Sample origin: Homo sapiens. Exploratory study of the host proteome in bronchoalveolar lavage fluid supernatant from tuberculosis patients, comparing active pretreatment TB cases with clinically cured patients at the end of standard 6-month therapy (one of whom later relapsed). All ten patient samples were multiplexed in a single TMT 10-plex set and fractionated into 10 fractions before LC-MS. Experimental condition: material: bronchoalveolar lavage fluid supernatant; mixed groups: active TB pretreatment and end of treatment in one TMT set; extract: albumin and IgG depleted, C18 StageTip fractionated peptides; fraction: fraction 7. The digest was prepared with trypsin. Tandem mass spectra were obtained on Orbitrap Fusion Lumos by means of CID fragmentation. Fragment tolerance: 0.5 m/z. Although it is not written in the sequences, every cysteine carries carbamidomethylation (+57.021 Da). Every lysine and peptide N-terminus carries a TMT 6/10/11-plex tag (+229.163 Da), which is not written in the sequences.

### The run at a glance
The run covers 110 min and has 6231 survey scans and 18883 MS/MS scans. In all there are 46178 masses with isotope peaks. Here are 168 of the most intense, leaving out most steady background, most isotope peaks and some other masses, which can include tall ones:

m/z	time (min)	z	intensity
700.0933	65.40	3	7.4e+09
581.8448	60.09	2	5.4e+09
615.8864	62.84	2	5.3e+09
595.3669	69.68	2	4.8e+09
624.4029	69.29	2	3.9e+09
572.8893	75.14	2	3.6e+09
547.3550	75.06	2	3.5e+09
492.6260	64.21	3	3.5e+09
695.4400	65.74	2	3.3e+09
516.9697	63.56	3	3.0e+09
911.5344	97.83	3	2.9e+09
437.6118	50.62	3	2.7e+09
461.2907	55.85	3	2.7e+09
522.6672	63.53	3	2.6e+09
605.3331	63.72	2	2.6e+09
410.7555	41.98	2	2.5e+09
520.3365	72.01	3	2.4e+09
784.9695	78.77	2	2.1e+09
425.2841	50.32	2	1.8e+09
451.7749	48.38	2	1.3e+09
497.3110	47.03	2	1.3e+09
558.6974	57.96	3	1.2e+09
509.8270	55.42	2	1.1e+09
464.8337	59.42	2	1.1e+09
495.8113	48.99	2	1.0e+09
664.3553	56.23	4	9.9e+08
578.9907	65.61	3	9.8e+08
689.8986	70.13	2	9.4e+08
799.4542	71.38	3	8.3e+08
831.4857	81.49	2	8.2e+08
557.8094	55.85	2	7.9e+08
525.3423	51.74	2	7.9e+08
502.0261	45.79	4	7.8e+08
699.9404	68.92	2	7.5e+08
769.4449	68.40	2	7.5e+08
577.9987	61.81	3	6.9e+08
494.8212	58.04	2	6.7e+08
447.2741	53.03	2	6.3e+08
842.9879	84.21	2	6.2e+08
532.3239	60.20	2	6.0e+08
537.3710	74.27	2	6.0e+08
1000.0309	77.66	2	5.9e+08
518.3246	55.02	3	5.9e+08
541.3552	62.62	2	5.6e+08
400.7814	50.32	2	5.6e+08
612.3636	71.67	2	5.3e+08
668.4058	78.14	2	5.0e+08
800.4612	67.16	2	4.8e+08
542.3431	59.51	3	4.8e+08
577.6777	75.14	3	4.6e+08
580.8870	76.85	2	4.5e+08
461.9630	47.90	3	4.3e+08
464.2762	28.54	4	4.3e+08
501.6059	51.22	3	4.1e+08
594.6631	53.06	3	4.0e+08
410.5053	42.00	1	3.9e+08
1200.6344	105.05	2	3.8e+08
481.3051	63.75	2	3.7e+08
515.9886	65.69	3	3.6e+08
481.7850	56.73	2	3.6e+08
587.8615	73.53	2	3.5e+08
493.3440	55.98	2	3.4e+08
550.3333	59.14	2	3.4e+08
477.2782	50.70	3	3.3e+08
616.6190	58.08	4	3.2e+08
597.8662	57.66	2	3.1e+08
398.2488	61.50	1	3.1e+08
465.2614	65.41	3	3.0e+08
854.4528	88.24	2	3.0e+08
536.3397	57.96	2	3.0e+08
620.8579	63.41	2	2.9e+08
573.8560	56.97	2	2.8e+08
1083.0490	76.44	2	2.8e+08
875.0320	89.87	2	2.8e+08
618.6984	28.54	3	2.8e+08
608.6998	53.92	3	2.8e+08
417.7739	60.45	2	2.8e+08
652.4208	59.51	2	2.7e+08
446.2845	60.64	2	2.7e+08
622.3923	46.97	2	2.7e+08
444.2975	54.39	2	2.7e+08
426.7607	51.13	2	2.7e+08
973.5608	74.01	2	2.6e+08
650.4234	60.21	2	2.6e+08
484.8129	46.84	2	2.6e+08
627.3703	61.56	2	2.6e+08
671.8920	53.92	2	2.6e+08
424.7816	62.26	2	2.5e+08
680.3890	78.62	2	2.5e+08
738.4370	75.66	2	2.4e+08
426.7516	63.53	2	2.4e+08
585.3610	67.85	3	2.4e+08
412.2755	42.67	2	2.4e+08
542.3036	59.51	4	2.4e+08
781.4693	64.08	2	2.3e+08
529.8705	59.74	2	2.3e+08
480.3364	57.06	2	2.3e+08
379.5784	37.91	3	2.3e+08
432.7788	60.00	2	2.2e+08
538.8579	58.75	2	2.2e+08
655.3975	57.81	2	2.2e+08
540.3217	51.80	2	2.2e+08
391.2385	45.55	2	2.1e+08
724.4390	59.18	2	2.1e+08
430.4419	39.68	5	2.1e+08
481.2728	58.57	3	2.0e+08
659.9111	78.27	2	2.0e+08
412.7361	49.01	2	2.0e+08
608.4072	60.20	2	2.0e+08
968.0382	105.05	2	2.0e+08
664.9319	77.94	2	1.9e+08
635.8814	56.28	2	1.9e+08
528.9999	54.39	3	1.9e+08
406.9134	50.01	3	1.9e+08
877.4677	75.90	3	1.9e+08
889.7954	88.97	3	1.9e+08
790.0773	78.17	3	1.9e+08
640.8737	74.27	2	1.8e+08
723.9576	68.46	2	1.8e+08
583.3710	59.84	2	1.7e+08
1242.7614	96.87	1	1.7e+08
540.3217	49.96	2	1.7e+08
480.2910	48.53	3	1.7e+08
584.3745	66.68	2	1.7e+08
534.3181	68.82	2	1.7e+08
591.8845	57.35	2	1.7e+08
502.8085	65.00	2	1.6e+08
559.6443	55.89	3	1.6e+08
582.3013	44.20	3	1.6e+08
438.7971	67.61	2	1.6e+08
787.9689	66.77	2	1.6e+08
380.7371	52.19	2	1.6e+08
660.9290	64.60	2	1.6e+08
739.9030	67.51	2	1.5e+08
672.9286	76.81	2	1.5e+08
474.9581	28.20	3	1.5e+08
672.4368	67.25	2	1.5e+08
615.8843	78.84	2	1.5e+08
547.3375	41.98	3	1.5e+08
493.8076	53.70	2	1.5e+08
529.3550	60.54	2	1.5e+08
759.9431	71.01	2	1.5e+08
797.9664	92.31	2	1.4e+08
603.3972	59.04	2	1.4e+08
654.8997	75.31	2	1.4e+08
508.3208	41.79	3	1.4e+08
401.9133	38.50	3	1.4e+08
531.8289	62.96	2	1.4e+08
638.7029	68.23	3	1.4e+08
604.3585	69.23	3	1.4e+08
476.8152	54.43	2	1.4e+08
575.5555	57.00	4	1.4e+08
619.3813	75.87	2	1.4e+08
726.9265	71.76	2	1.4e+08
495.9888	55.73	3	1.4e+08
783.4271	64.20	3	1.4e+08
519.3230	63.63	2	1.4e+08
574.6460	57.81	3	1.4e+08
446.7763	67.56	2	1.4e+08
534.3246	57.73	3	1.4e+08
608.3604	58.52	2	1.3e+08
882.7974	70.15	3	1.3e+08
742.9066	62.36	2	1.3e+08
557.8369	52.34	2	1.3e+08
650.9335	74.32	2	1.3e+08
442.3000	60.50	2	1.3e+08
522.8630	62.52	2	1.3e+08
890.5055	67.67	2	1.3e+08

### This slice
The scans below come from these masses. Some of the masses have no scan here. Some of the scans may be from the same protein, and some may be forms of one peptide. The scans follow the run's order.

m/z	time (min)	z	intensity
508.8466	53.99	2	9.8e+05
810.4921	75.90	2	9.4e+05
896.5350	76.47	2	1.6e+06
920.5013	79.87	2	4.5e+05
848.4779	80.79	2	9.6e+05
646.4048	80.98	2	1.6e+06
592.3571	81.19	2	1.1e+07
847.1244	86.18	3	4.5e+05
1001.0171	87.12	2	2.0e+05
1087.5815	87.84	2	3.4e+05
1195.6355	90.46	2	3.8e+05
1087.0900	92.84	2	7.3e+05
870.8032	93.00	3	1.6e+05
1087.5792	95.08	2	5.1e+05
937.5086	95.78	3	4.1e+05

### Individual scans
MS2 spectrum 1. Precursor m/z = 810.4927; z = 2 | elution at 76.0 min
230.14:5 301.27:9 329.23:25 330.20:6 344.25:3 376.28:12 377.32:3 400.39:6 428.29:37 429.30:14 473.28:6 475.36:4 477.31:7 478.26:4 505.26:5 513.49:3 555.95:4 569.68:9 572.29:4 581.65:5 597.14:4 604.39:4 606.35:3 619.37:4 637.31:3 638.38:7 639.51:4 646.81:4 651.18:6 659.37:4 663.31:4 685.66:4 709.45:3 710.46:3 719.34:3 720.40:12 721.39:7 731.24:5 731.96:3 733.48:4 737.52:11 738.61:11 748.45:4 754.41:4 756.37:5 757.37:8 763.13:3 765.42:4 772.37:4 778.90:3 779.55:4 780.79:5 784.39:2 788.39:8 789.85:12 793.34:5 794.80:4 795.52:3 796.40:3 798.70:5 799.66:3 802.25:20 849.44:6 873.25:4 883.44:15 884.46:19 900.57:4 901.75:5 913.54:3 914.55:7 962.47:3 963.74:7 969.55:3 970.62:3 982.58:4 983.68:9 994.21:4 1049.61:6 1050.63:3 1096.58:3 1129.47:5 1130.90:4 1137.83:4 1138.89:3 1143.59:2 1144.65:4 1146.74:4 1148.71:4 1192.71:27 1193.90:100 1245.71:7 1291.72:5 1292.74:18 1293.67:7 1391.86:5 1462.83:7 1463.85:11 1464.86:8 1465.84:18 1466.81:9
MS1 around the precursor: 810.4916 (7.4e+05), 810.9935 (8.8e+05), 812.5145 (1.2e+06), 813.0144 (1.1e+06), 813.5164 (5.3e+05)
Rank 1: VVPLVYGGETK 99%
Source protein: Immunoglobulin J chain (JCHAIN, P01591)
Peak identities: {"y1 +K": 376.28, "y2 +T": 477.31, "y3 +E": 606.35, "y4 +G": 663.31, "y5 +G": 720.40, "y6 +Y": 883.44, "y7 +V": 982.58, "y9 +PL": 1192.71, "y10 +V": 1291.72, "b1 +V": 329.23, "b2 +V": 428.29, "b4 +PL": 638.38, "b5 +V": 737.52, "b6 +Y": 900.57, "b9 +GGE": 1143.59, "a1": 301.27, "a2": 400.39, "prec-NH3++": 802.25, "y1 isotope": 377.32, "b2 isotope": 429.30, "b4 isotope": 639.51}

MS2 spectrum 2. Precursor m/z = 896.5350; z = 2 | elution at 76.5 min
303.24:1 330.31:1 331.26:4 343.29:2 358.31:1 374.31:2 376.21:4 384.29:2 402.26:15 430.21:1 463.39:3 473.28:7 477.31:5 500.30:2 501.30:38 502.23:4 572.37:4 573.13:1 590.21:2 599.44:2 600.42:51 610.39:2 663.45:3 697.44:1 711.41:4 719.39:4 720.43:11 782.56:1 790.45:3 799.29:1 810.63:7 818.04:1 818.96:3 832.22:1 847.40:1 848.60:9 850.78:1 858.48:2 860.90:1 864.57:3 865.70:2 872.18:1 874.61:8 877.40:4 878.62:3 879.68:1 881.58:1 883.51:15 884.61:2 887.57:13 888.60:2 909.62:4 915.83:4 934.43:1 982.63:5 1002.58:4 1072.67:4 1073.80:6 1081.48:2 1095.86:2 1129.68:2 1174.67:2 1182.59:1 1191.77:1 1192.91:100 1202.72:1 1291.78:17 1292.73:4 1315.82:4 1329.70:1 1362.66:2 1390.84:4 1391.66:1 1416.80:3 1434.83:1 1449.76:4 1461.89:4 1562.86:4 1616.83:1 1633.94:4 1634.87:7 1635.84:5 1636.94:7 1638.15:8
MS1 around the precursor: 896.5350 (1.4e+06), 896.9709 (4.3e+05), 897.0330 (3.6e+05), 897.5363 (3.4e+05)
Compared with scan 1, this peptide measures about 172.08 Da heavier. Recurring here: scan 1's y1, y2, y4, y5, y6, y7, y9 and y10. Shifted by that mass: that scan's b1 to 501.30 (b3 here), b2 to 600.42 (b4 here), b4 to 810.63 (b6 here), b5 to 909.62 (b7 here), b6 to 1072.67 (b8 here).
Rank 1: TAVVPLVYGGETK 99%
Source protein: Immunoglobulin J chain (JCHAIN, P01591)
Peak identities: {"y1 +K": 376.21, "y2 +T": 477.31, "y4 +GE": 663.45, "y5 +G": 720.43, "y6 +Y": 883.51, "y7 +V": 982.63, "y9 +PL": 1192.91, "y10 +V": 1291.78, "y11 +V": 1390.84, "y12 +A": 1461.89, "b1 +T": 331.26, "b2 +A": 402.26, "b3 +V": 501.30, "b4 +V": 600.42, "b6 +PL": 810.63, "b7 +V": 909.62, "b8 +Y": 1072.67, "b9 +G": 1129.68, "b11 +GE": 1315.82, "b12 +T": 1416.80, "a2": 374.31, "a3": 473.28, "a4": 572.37, "prec-H2O++": 887.57, "b3 isotope": 502.23, "y6 isotope": 884.61, "y10 isotope": 1292.73, "y11 isotope": 1391.66}

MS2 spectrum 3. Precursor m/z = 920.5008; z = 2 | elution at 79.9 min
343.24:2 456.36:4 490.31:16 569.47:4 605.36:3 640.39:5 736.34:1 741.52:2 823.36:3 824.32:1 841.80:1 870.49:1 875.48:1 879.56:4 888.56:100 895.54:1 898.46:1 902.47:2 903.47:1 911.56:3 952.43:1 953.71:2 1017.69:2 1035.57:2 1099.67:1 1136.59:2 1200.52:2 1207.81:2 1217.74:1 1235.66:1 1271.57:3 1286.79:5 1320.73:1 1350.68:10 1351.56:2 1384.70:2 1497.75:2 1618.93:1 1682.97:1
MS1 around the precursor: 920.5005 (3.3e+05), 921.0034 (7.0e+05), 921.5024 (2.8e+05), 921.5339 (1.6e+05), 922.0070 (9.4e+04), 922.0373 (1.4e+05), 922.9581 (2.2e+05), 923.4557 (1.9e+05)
Rank 1: LLLATM[Oxidation]ESMN[Deamidated]GGK 99%
Source protein: Aldehyde dehydrogenase 1A1 (ALDH1A1, P00352)
Peak identities: {"y3 +GGK": 490.31, "y4 +N[Deamidated]": 605.36, "y5 +M": 736.34, "y6 +S": 823.36, "y9 +TM[Oxidation]E": 1200.52, "y10 +A": 1271.57, "b1 +L": 343.24, "b2 +L": 456.36, "b3 +L": 569.47, "b4 +A": 640.39, "b5 +T": 741.52, "b6 +M[Oxidation]": 888.56, "b9 +ESM": 1235.66, "b10 +N[Deamidated]": 1350.68, "b6-H2O": 870.49, "prec-H2O++": 911.56, "y6 isotope": 824.32, "b10 isotope": 1351.56}

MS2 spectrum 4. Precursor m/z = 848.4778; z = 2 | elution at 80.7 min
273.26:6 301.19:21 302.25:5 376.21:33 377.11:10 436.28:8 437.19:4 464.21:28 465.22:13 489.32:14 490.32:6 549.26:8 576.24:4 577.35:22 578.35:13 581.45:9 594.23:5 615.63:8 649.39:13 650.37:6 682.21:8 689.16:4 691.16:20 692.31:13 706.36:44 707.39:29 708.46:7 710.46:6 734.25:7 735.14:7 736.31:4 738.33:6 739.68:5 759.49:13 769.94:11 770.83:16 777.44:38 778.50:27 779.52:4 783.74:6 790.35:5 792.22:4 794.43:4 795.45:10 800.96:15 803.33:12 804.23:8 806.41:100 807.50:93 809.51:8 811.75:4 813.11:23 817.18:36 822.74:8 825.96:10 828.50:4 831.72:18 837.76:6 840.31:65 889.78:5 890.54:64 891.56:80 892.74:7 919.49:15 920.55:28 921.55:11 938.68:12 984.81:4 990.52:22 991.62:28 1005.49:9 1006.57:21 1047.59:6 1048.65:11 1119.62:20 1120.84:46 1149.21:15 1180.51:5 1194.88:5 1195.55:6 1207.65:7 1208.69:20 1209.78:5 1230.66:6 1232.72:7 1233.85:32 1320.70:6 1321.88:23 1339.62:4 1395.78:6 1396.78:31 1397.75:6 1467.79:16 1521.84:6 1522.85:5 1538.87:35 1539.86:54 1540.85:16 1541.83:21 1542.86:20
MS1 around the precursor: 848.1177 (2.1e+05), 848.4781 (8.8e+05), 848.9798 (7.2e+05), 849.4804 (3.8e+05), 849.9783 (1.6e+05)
Rank 1: AYLNDLAGCIK 99%
Source protein: Aldehyde dehydrogenase 1A1 (ALDH1A1, P00352)
Peak identities: {"y1 +K": 376.21, "y2 +I": 489.32, "y3 +C": 649.39, "y4 +G": 706.36, "y5 +A": 777.44, "y6 +L": 890.54, "y7 +D": 1005.49, "y8 +N": 1119.62, "y9 +L": 1232.72, "y10 +Y": 1395.78, "b1 +A": 301.19, "b2 +Y": 464.21, "b3 +L": 577.35, "b5 +ND": 806.41, "b6 +L": 919.49, "b7 +A": 990.52, "b8 +G": 1047.59, "b9 +C": 1207.65, "b10 +I": 1320.70, "a1": 273.26, "a2": 436.28, "a3": 549.26, "prec-NH3++": 840.31, "y1 isotope": 377.11, "y2 isotope": 490.32, "y3 isotope": 650.37}

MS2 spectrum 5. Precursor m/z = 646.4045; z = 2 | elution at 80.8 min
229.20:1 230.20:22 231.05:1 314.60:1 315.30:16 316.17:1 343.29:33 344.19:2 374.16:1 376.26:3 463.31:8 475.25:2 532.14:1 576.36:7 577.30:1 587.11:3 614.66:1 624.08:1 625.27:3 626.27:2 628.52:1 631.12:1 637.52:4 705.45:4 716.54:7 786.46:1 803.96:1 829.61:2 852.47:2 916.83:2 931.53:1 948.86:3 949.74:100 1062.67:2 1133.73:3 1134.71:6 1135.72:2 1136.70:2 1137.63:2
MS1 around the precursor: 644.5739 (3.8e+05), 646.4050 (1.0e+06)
Rank 1: IPFEISK 99%
Source protein: Beta-mannosidase (MANBA, O00462)
Peak identities: {"y1 +K": 376.26, "y2 +S": 463.31, "y3 +I": 576.36, "y4 +E": 705.45, "y6 +PF": 949.74, "y6++": 475.25, "b1 +I": 343.29, "b4 +PFE": 716.54, "b5 +I": 829.61, "a1": 315.30, "prec-H2O++": 637.52, "y3 isotope": 577.30}

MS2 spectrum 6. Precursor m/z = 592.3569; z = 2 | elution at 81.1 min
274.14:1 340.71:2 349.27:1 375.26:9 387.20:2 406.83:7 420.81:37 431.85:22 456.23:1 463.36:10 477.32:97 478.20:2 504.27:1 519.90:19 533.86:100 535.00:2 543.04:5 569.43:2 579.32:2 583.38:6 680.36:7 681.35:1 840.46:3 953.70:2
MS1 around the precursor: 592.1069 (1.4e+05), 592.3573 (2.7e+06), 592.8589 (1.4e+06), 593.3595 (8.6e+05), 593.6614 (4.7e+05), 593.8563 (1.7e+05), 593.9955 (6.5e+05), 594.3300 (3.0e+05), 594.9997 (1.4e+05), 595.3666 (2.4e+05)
Rank 1: LLSHCLLV 99%
Source protein: Hemoglobin subunit alpha (HBA1, P69905) (or a close relative)
Peak identities: {"b4": 680.36, "b4++": 340.71, "b5 +C": 840.46, "b5++": 420.81, "b6 +L": 953.70, "b6++": 477.32, "b7++ +L": 533.86, "prec-H2O++": 583.38, "b4 isotope": 681.35}

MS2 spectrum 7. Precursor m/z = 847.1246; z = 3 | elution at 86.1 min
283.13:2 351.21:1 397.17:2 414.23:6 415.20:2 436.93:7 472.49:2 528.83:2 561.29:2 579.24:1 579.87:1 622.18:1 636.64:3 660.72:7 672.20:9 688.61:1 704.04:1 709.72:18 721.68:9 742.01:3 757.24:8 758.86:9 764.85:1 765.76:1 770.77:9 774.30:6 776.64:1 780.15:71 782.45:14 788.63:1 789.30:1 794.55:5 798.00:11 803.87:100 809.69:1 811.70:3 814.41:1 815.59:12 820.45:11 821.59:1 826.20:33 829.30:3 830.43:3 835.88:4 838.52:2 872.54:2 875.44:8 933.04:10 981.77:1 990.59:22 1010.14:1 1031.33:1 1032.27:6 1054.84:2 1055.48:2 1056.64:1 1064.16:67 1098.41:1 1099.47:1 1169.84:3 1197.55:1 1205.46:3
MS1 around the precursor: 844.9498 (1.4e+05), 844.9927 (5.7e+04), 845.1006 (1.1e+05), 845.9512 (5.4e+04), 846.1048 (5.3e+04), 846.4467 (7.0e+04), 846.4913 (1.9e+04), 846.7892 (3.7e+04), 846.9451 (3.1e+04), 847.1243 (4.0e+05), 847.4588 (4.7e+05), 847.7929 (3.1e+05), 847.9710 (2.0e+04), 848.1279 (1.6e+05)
Rank 1: KVADALTNAVAHVDDM[Oxidation]PNAL 95%
Source protein: Hemoglobin subunit alpha (HBA1, P69905) (or a close relative)
Peak identities: {"y4": 414.23, "b4++": 436.93, "b6++ +AL": 528.83, "b8++ +TN": 636.64, "b9++ +A": 672.20, "b10++ +V": 721.68, "b11++ +A": 757.24, "b13++ +HV": 875.44, "b14++ +D": 933.04, "b16+++ +DM[Oxidation]": 709.72, "b18+++ +PN": 780.15, "b19+++ +A": 803.87, "y7-NH3": 774.30, "y4 isotope": 415.20}

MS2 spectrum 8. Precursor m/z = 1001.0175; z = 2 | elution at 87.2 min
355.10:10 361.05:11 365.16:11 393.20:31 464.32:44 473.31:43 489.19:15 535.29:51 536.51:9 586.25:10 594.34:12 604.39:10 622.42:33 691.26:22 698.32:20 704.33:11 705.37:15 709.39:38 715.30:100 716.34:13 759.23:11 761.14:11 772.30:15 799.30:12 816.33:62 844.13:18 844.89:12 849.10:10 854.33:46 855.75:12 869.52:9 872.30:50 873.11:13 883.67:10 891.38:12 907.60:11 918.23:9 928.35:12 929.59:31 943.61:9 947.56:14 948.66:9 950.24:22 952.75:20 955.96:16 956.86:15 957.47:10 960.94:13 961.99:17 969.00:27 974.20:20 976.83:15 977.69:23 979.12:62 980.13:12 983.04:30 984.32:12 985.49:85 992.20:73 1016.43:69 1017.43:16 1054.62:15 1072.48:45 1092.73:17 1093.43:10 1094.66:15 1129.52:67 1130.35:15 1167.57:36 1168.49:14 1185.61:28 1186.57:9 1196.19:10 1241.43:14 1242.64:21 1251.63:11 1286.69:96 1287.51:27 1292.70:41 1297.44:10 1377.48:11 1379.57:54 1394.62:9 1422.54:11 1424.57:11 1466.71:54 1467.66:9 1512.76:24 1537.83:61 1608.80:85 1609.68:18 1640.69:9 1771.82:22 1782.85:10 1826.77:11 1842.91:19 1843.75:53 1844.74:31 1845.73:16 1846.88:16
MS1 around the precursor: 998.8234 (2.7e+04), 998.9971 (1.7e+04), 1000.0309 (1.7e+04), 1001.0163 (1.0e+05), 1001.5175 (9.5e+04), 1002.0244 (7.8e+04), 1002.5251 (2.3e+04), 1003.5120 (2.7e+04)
Rank 1: YAASSYLSLTPEQWR 99%
Source protein: Immunoglobulin lambda-like polypeptide 1 (IGLL1, P15814)
Peak identities: {"y2 +WR": 361.05, "y3 +Q": 489.19, "y5 +PE": 715.30, "y6 +T": 816.33, "y7 +L": 929.59, "y8 +S": 1016.43, "y9 +L": 1129.52, "y10 +Y": 1292.70, "y11 +S": 1379.57, "y12 +S": 1466.71, "y13 +A": 1537.83, "y14 +A": 1608.80, "b1 +Y": 393.20, "b2 +A": 464.32, "b3 +A": 535.29, "b4 +S": 622.42, "b5 +S": 709.39, "b6 +Y": 872.30, "b7 +L": 985.49, "b8 +S": 1072.48, "b9 +L": 1185.61, "b10 +T": 1286.69, "b12 +PE": 1512.76, "b13 +Q": 1640.69, "b14 +W": 1826.77, "y5-NH3": 698.32, "y6-NH3": 799.30, "b4-H2O": 604.39, "b5-H2O": 691.26, "b6-H2O": 854.33, "b9-H2O": 1167.57, "a1": 365.16, "a4": 594.34, "a7": 957.47, "prec-H2O++": 992.20, "y5 isotope": 716.34, "b6 isotope": 873.11, "y8 isotope": 1017.43, "y9 isotope": 1130.35, "b9-H2O isotope": 1168.49, "b9 isotope": 1186.57, "b10 isotope": 1287.51, "y12 isotope": 1467.66, "y14 isotope": 1609.68}

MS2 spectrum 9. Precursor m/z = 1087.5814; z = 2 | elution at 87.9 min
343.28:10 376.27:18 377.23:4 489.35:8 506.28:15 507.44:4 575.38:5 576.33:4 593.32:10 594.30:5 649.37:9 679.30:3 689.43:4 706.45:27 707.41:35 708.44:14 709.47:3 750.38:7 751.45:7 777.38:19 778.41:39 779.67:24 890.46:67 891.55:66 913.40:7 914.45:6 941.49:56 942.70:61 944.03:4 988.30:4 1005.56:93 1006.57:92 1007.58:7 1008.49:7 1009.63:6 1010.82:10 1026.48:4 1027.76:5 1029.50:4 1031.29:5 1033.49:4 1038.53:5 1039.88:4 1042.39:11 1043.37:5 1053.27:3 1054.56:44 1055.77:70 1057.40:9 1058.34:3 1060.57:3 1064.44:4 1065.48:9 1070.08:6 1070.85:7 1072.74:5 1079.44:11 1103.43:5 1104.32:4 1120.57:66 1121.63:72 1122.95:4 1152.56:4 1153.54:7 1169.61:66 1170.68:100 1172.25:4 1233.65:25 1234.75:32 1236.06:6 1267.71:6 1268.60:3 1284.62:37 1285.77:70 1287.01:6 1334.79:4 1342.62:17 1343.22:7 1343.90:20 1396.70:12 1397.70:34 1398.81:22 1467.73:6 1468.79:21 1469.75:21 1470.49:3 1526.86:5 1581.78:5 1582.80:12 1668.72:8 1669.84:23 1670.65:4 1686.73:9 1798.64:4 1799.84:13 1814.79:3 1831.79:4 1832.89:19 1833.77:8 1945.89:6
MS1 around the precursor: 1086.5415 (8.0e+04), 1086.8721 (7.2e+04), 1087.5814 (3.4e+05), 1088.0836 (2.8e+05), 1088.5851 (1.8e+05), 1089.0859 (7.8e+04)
Against scan 4, this peptide measures about 478.21 Da heavier. Recurring here: scan 4's y1, y2, y3, y4, y5, y6 and y7. Moved by the same mass: scan 4's b5 to 1284.62 (b9 here), b6 to 1397.70 (b10 here), b7 to 1468.79 (b11 here).
Rank 1: LYSNAYLN[Deamidated]DLAGCIK 99%
Source protein: Aldehyde dehydrogenase 1A1 (ALDH1A1, P00352)
Peak identities: {"y1 +K": 376.27, "y2 +I": 489.35, "y3 +C": 649.37, "y4 +G": 706.45, "y5 +A": 777.38, "y6 +L": 890.46, "y7 +D": 1005.56, "y8 +N[Deamidated]": 1120.57, "y9 +L": 1233.65, "y10 +Y": 1396.70, "y11 +A": 1467.73, "y12 +N": 1581.78, "b1 +L": 343.28, "b2 +Y": 506.28, "b3 +S": 593.32, "b4 +N": 707.41, "b5 +A": 778.41, "b6 +Y": 941.49, "b7 +L": 1054.56, "b8 +N[Deamidated]": 1169.61, "b9 +D": 1284.62, "b10 +L": 1397.70, "b11 +A": 1468.79, "y14-NH3": 1814.79, "b3-H2O": 575.38, "b8-NH3": 1152.56, "b9-NH3": 1267.71, "a4": 679.30, "a5": 750.38, "a6": 913.40, "y1 isotope": 377.23, "b2 isotope": 507.44, "b3 isotope": 594.30, "b4 isotope": 708.44, "b9-NH3 isotope": 1268.60, "b10 isotope": 1398.81, "b11 isotope": 1469.75}

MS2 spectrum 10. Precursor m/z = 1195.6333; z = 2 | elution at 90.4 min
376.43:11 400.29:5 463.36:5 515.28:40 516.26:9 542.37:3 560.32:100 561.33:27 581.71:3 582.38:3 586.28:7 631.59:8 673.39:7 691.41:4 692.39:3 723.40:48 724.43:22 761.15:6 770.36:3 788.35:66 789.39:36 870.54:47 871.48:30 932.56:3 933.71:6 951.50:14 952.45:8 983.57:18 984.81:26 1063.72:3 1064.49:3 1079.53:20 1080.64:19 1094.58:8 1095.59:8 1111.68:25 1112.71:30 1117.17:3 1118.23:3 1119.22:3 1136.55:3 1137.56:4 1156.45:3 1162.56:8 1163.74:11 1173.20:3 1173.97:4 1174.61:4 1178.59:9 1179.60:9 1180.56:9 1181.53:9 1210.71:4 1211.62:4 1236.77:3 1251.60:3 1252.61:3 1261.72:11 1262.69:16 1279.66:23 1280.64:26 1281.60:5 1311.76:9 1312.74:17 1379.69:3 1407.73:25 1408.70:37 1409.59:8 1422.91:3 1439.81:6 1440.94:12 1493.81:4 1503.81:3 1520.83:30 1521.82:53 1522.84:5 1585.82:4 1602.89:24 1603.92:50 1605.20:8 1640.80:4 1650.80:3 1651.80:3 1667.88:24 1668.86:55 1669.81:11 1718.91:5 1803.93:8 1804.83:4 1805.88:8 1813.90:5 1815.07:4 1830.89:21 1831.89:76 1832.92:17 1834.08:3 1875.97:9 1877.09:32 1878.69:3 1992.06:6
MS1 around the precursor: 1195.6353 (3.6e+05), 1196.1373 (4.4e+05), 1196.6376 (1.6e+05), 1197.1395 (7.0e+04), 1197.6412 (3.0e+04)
Rank 1: GIDASDYQTVQIFYPSK 99%
Source protein: Prolyl endopeptidase (PREP, P48147)
Peak identities: {"y1 +K": 376.43, "y2 +S": 463.36, "y3 +P": 560.32, "y4 +Y": 723.40, "y5 +F": 870.54, "y6 +I": 983.57, "y7 +Q": 1111.68, "y8 +V": 1210.71, "y9 +T": 1311.76, "y10 +Q": 1439.81, "y11 +Y": 1602.89, "y14 +ASD": 1875.97, "b2 +GI": 400.29, "b3 +D": 515.28, "b4 +A": 586.28, "b5 +S": 673.39, "b6 +D": 788.35, "b7 +Y": 951.50, "b8 +Q": 1079.53, "b9 +T": 1180.56, "b10 +V": 1279.66, "b11 +Q": 1407.73, "b12 +I": 1520.83, "b13 +F": 1667.88, "b14 +Y": 1830.89, "y3-H2O": 542.37, "y7-NH3": 1094.58, "y11-NH3": 1585.82, "b6-H2O": 770.36, "b9-H2O": 1162.56, "b10-H2O": 1261.72, "b10-NH3": 1262.69, "b12-NH3": 1503.81, "b13-NH3": 1650.80, "b14-NH3": 1813.90, "a10": 1251.60, "a11": 1379.69, "b3 isotope": 516.26, "y3 isotope": 561.33, "y4 isotope": 724.43, "b6 isotope": 789.39, "y5 isotope": 871.48, "b7 isotope": 952.45, "b13-NH3 isotope": 1651.80, "b14-NH3 isotope": 1815.07}

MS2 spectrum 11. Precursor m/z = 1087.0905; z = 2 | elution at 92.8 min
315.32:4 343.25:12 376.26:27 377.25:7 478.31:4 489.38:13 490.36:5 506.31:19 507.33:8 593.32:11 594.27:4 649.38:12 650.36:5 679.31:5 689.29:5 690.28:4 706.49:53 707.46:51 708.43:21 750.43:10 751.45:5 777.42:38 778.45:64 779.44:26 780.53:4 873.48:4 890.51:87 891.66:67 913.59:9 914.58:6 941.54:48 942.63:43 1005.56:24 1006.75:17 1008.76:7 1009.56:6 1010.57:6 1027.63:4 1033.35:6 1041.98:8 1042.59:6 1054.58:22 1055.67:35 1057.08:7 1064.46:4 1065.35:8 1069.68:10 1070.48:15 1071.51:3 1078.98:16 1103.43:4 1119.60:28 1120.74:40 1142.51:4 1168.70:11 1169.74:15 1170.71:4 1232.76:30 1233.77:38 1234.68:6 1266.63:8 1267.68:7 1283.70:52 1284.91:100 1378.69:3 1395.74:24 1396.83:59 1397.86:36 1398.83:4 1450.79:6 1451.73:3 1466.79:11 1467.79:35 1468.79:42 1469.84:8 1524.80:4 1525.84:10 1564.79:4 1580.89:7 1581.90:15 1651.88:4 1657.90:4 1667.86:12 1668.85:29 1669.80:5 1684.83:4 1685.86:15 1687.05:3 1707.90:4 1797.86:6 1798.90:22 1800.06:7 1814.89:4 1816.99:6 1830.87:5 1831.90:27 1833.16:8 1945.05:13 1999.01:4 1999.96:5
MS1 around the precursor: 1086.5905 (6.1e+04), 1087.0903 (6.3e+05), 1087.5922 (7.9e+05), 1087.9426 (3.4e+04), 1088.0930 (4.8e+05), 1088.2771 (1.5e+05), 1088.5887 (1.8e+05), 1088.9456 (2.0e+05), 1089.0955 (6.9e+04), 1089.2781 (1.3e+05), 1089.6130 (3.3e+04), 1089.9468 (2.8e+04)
Relative to scan 9, the neutral mass is about 0.98 Da lighter. Recurring here: that scan's b7, y1, y2, y3, y4, y5, y6 and y7.
Rank 1: LYSNAYLNDLAGCIK 99%
Source protein: Aldehyde dehydrogenase 1A1 (ALDH1A1, P00352)
Peak identities: {"y1 +K": 376.26, "y2 +I": 489.38, "y3 +C": 649.38, "y4 +G": 706.49, "y5 +A": 777.42, "y6 +L": 890.51, "y7 +D": 1005.56, "y8 +N": 1119.60, "y9 +L": 1232.76, "y10 +Y": 1395.74, "y11 +A": 1466.79, "y12 +N": 1580.89, "y13 +S": 1667.86, "y14 +Y": 1830.87, "b1 +L": 343.25, "b2 +Y": 506.31, "b3 +S": 593.32, "b5 +NA": 778.45, "b6 +Y": 941.54, "b7 +L": 1054.58, "b8 +N": 1168.70, "b9 +D": 1283.70, "b10 +L": 1396.83, "b11 +A": 1467.79, "b12 +G": 1524.80, "b13 +C": 1684.83, "b14 +I": 1797.86, "y6-NH3": 873.48, "b9-NH3": 1266.63, "b11-NH3": 1450.79, "a1": 315.32, "a2": 478.31, "a5": 750.43, "a6": 913.59, "y1 isotope": 377.25, "y2 isotope": 490.36, "b2 isotope": 507.33, "b3 isotope": 594.27, "y3 isotope": 650.36, "b5 isotope": 779.44, "y7 isotope": 1006.75, "b9-NH3 isotope": 1267.68, "b10 isotope": 1397.86, "b11-NH3 isotope": 1451.73}

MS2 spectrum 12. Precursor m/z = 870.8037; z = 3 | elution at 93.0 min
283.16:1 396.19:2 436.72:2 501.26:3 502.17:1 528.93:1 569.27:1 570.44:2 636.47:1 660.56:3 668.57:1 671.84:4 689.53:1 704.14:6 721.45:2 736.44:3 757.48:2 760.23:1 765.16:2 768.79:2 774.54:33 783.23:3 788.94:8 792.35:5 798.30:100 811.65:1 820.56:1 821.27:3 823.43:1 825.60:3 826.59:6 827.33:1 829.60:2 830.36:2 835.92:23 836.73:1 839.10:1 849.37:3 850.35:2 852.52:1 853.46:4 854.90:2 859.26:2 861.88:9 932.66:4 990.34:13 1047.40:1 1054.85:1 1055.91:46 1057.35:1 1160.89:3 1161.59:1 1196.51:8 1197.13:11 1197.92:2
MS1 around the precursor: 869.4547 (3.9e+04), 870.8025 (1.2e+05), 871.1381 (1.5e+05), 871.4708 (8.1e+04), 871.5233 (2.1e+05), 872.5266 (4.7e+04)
Relative to scan 7, the neutral mass is about 71.04 Da heavier. The peaks in common include scan 7's b4++, b9++ and b14++.
Rank 1: KVADALTNAVAHVDDMPNALS 99%
Source protein: Hemoglobin subunit alpha (HBA1, P69905) (or a close relative)
Peak identities: {"y5": 501.26, "b3 +KVA": 757.48, "b4++ +D": 436.72, "b9++": 671.84, "b14++": 932.66, "b15++ +D": 990.34, "b15+++": 660.56, "b16++ +M": 1055.91, "b18+++ +PN": 774.54, "b19++ +A": 1197.13, "b19+++": 798.30, "b20+++ +L": 835.92, "y17-NH3++": 861.88, "y5 isotope": 502.17}

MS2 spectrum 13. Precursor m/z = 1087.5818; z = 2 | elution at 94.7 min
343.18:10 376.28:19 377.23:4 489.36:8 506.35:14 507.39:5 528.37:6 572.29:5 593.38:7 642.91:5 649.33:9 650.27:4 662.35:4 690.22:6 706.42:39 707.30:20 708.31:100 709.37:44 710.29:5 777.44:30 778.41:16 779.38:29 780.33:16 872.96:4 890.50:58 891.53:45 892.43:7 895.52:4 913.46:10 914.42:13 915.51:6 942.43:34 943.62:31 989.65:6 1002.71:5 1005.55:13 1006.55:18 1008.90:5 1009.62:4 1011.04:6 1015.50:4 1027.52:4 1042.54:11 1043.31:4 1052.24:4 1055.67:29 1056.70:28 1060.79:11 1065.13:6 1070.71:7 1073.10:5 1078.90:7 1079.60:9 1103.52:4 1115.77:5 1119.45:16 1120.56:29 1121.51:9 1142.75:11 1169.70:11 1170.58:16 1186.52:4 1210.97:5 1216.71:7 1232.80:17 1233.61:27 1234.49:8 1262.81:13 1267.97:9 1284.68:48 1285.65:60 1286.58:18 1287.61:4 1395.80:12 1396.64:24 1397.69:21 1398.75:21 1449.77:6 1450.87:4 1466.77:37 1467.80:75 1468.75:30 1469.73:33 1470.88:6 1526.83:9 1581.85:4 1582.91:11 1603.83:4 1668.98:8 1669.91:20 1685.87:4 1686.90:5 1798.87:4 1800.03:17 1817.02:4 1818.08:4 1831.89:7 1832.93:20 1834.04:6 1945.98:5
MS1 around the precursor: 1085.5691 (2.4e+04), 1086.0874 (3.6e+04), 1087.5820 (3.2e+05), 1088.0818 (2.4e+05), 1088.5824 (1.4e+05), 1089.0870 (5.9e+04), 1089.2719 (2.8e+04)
The same precursor as scan 9, but 7 min later. A modification may sit on another residue here, which would move the fragments between the two sites. Shared peaks include that scan's y1, y2, y3, y4, y5, y6, y7 and y12.
Rank 1: LYSN[Deamidated]AYLNDLAGCIK 98%
Source protein: Aldehyde dehydrogenase 1A1 (ALDH1A1, P00352)
Peak identities: {"y1 +K": 376.28, "y2 +I": 489.36, "y3 +C": 649.33, "y4 +G": 706.42, "y5 +A": 777.44, "y6 +L": 890.50, "y7 +D": 1005.55, "y8 +N": 1119.45, "y9 +L": 1232.80, "y10 +Y": 1395.80, "y11 +A": 1466.77, "y12 +N[Deamidated]": 1581.85, "y14 +YS": 1831.89, "b1 +L": 343.18, "b2 +Y": 506.35, "b3 +S": 593.38, "b4 +N[Deamidated]": 708.31, "b5 +A": 779.38, "b6 +Y": 942.43, "b7 +L": 1055.67, "b8 +N": 1169.70, "b9 +D": 1284.68, "b11 +LA": 1468.75, "b13 +GC": 1685.87, "b14 +I": 1798.87, "y11-NH3": 1449.77, "a6": 914.42, "a7": 1027.52, "y1 isotope": 377.23, "b2 isotope": 507.39, "y3 isotope": 650.27, "y4 isotope": 707.30, "b4 isotope": 709.37, "y5 isotope": 778.41, "b5 isotope": 780.33, "b11 isotope": 1469.73, "b13 isotope": 1686.90}

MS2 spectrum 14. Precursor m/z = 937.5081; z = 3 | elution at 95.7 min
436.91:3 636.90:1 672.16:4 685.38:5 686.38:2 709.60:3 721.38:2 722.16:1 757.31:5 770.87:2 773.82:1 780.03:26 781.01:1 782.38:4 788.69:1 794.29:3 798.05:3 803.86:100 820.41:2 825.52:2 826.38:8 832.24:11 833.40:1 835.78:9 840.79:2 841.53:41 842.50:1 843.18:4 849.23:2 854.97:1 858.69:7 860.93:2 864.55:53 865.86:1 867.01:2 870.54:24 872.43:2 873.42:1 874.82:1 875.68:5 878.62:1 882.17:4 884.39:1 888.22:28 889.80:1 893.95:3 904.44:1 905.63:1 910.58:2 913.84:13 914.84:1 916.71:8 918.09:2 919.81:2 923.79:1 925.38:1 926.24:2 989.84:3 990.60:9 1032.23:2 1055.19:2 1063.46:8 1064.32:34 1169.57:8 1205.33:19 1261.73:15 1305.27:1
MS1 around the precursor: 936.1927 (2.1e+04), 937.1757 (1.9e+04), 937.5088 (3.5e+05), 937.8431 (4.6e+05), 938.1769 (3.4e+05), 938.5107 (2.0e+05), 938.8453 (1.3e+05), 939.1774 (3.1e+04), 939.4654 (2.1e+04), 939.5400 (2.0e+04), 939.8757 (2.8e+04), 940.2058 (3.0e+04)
Compared with scan 7, the neutral mass is about 271.15 Da heavier. Shared peaks include that scan's b10++, b18+++ and b19+++.
Rank 1: KVADALTNAVAHVDDM[Oxidation]PNALSAL 70%
Source protein: Hemoglobin subunit alpha (HBA1, P69905) (or a close relative), if the peptide is right
Peak identities: {"y8": 832.24, "b3 +KVA": 757.31, "b10++": 721.38, "b12++ +AH": 825.52, "b15++ +VDD": 989.84, "b18+++ +M[Oxidation]PN": 780.03, "b19+++ +A": 803.86, "b20+++ +L": 841.53, "y8 isotope": 833.40}

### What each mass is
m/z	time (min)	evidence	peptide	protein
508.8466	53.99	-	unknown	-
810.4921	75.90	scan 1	VVPLVYGGETK	JCHAIN
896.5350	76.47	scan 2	TAVVPLVYGGETK	JCHAIN
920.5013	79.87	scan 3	LLLATM[Oxidation]ESMN[Deamidated]GGK	ALDH1A1
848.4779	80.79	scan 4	AYLNDLAGCIK	ALDH1A1
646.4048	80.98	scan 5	IPFEISK	MANBA
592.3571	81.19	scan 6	LLSHCLLV	HBA1 (or a close relative)
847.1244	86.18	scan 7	KVADALTNAVAHVDDM[Oxidation]PNAL	HBA1 (or a close relative)
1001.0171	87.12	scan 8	YAASSYLSLTPEQWR	IGLL1
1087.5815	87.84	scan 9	LYSNAYLN[Deamidated]DLAGCIK	ALDH1A1
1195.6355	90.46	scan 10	GIDASDYQTVQIFYPSK	PREP
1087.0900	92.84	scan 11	LYSNAYLNDLAGCIK	ALDH1A1
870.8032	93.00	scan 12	KVADALTNAVAHVDDMPNALS	HBA1 (or a close relative)
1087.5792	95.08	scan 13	LYSN[Deamidated]AYLNDLAGCIK	ALDH1A1
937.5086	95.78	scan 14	KVADALTNAVAHVDDM[Oxidation]PNALSAL (uncertain)	HBA1 (or a close relative), if the peptide is right

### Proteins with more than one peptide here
- Scans 1 and 2: 2 peptides of Immunoglobulin J chain (JCHAIN, P01591). These scans cover residues 133-145 of its 159 residues.
- Scans 3, 4, 9, 11 and 13: 3 peptides of Aldehyde dehydrogenase 1A1 (ALDH1A1, P00352). These scans cover residues 101-128 of its 501 residues.
- Scans 6, 7 and 12: 3 peptides of Hemoglobin subunit alpha (HBA1, P69905). These scans cover residues 62-82 and 101-108 of its 142 residues. 1 of the peptides could also come from a close relative. Scan 14 may belong here too.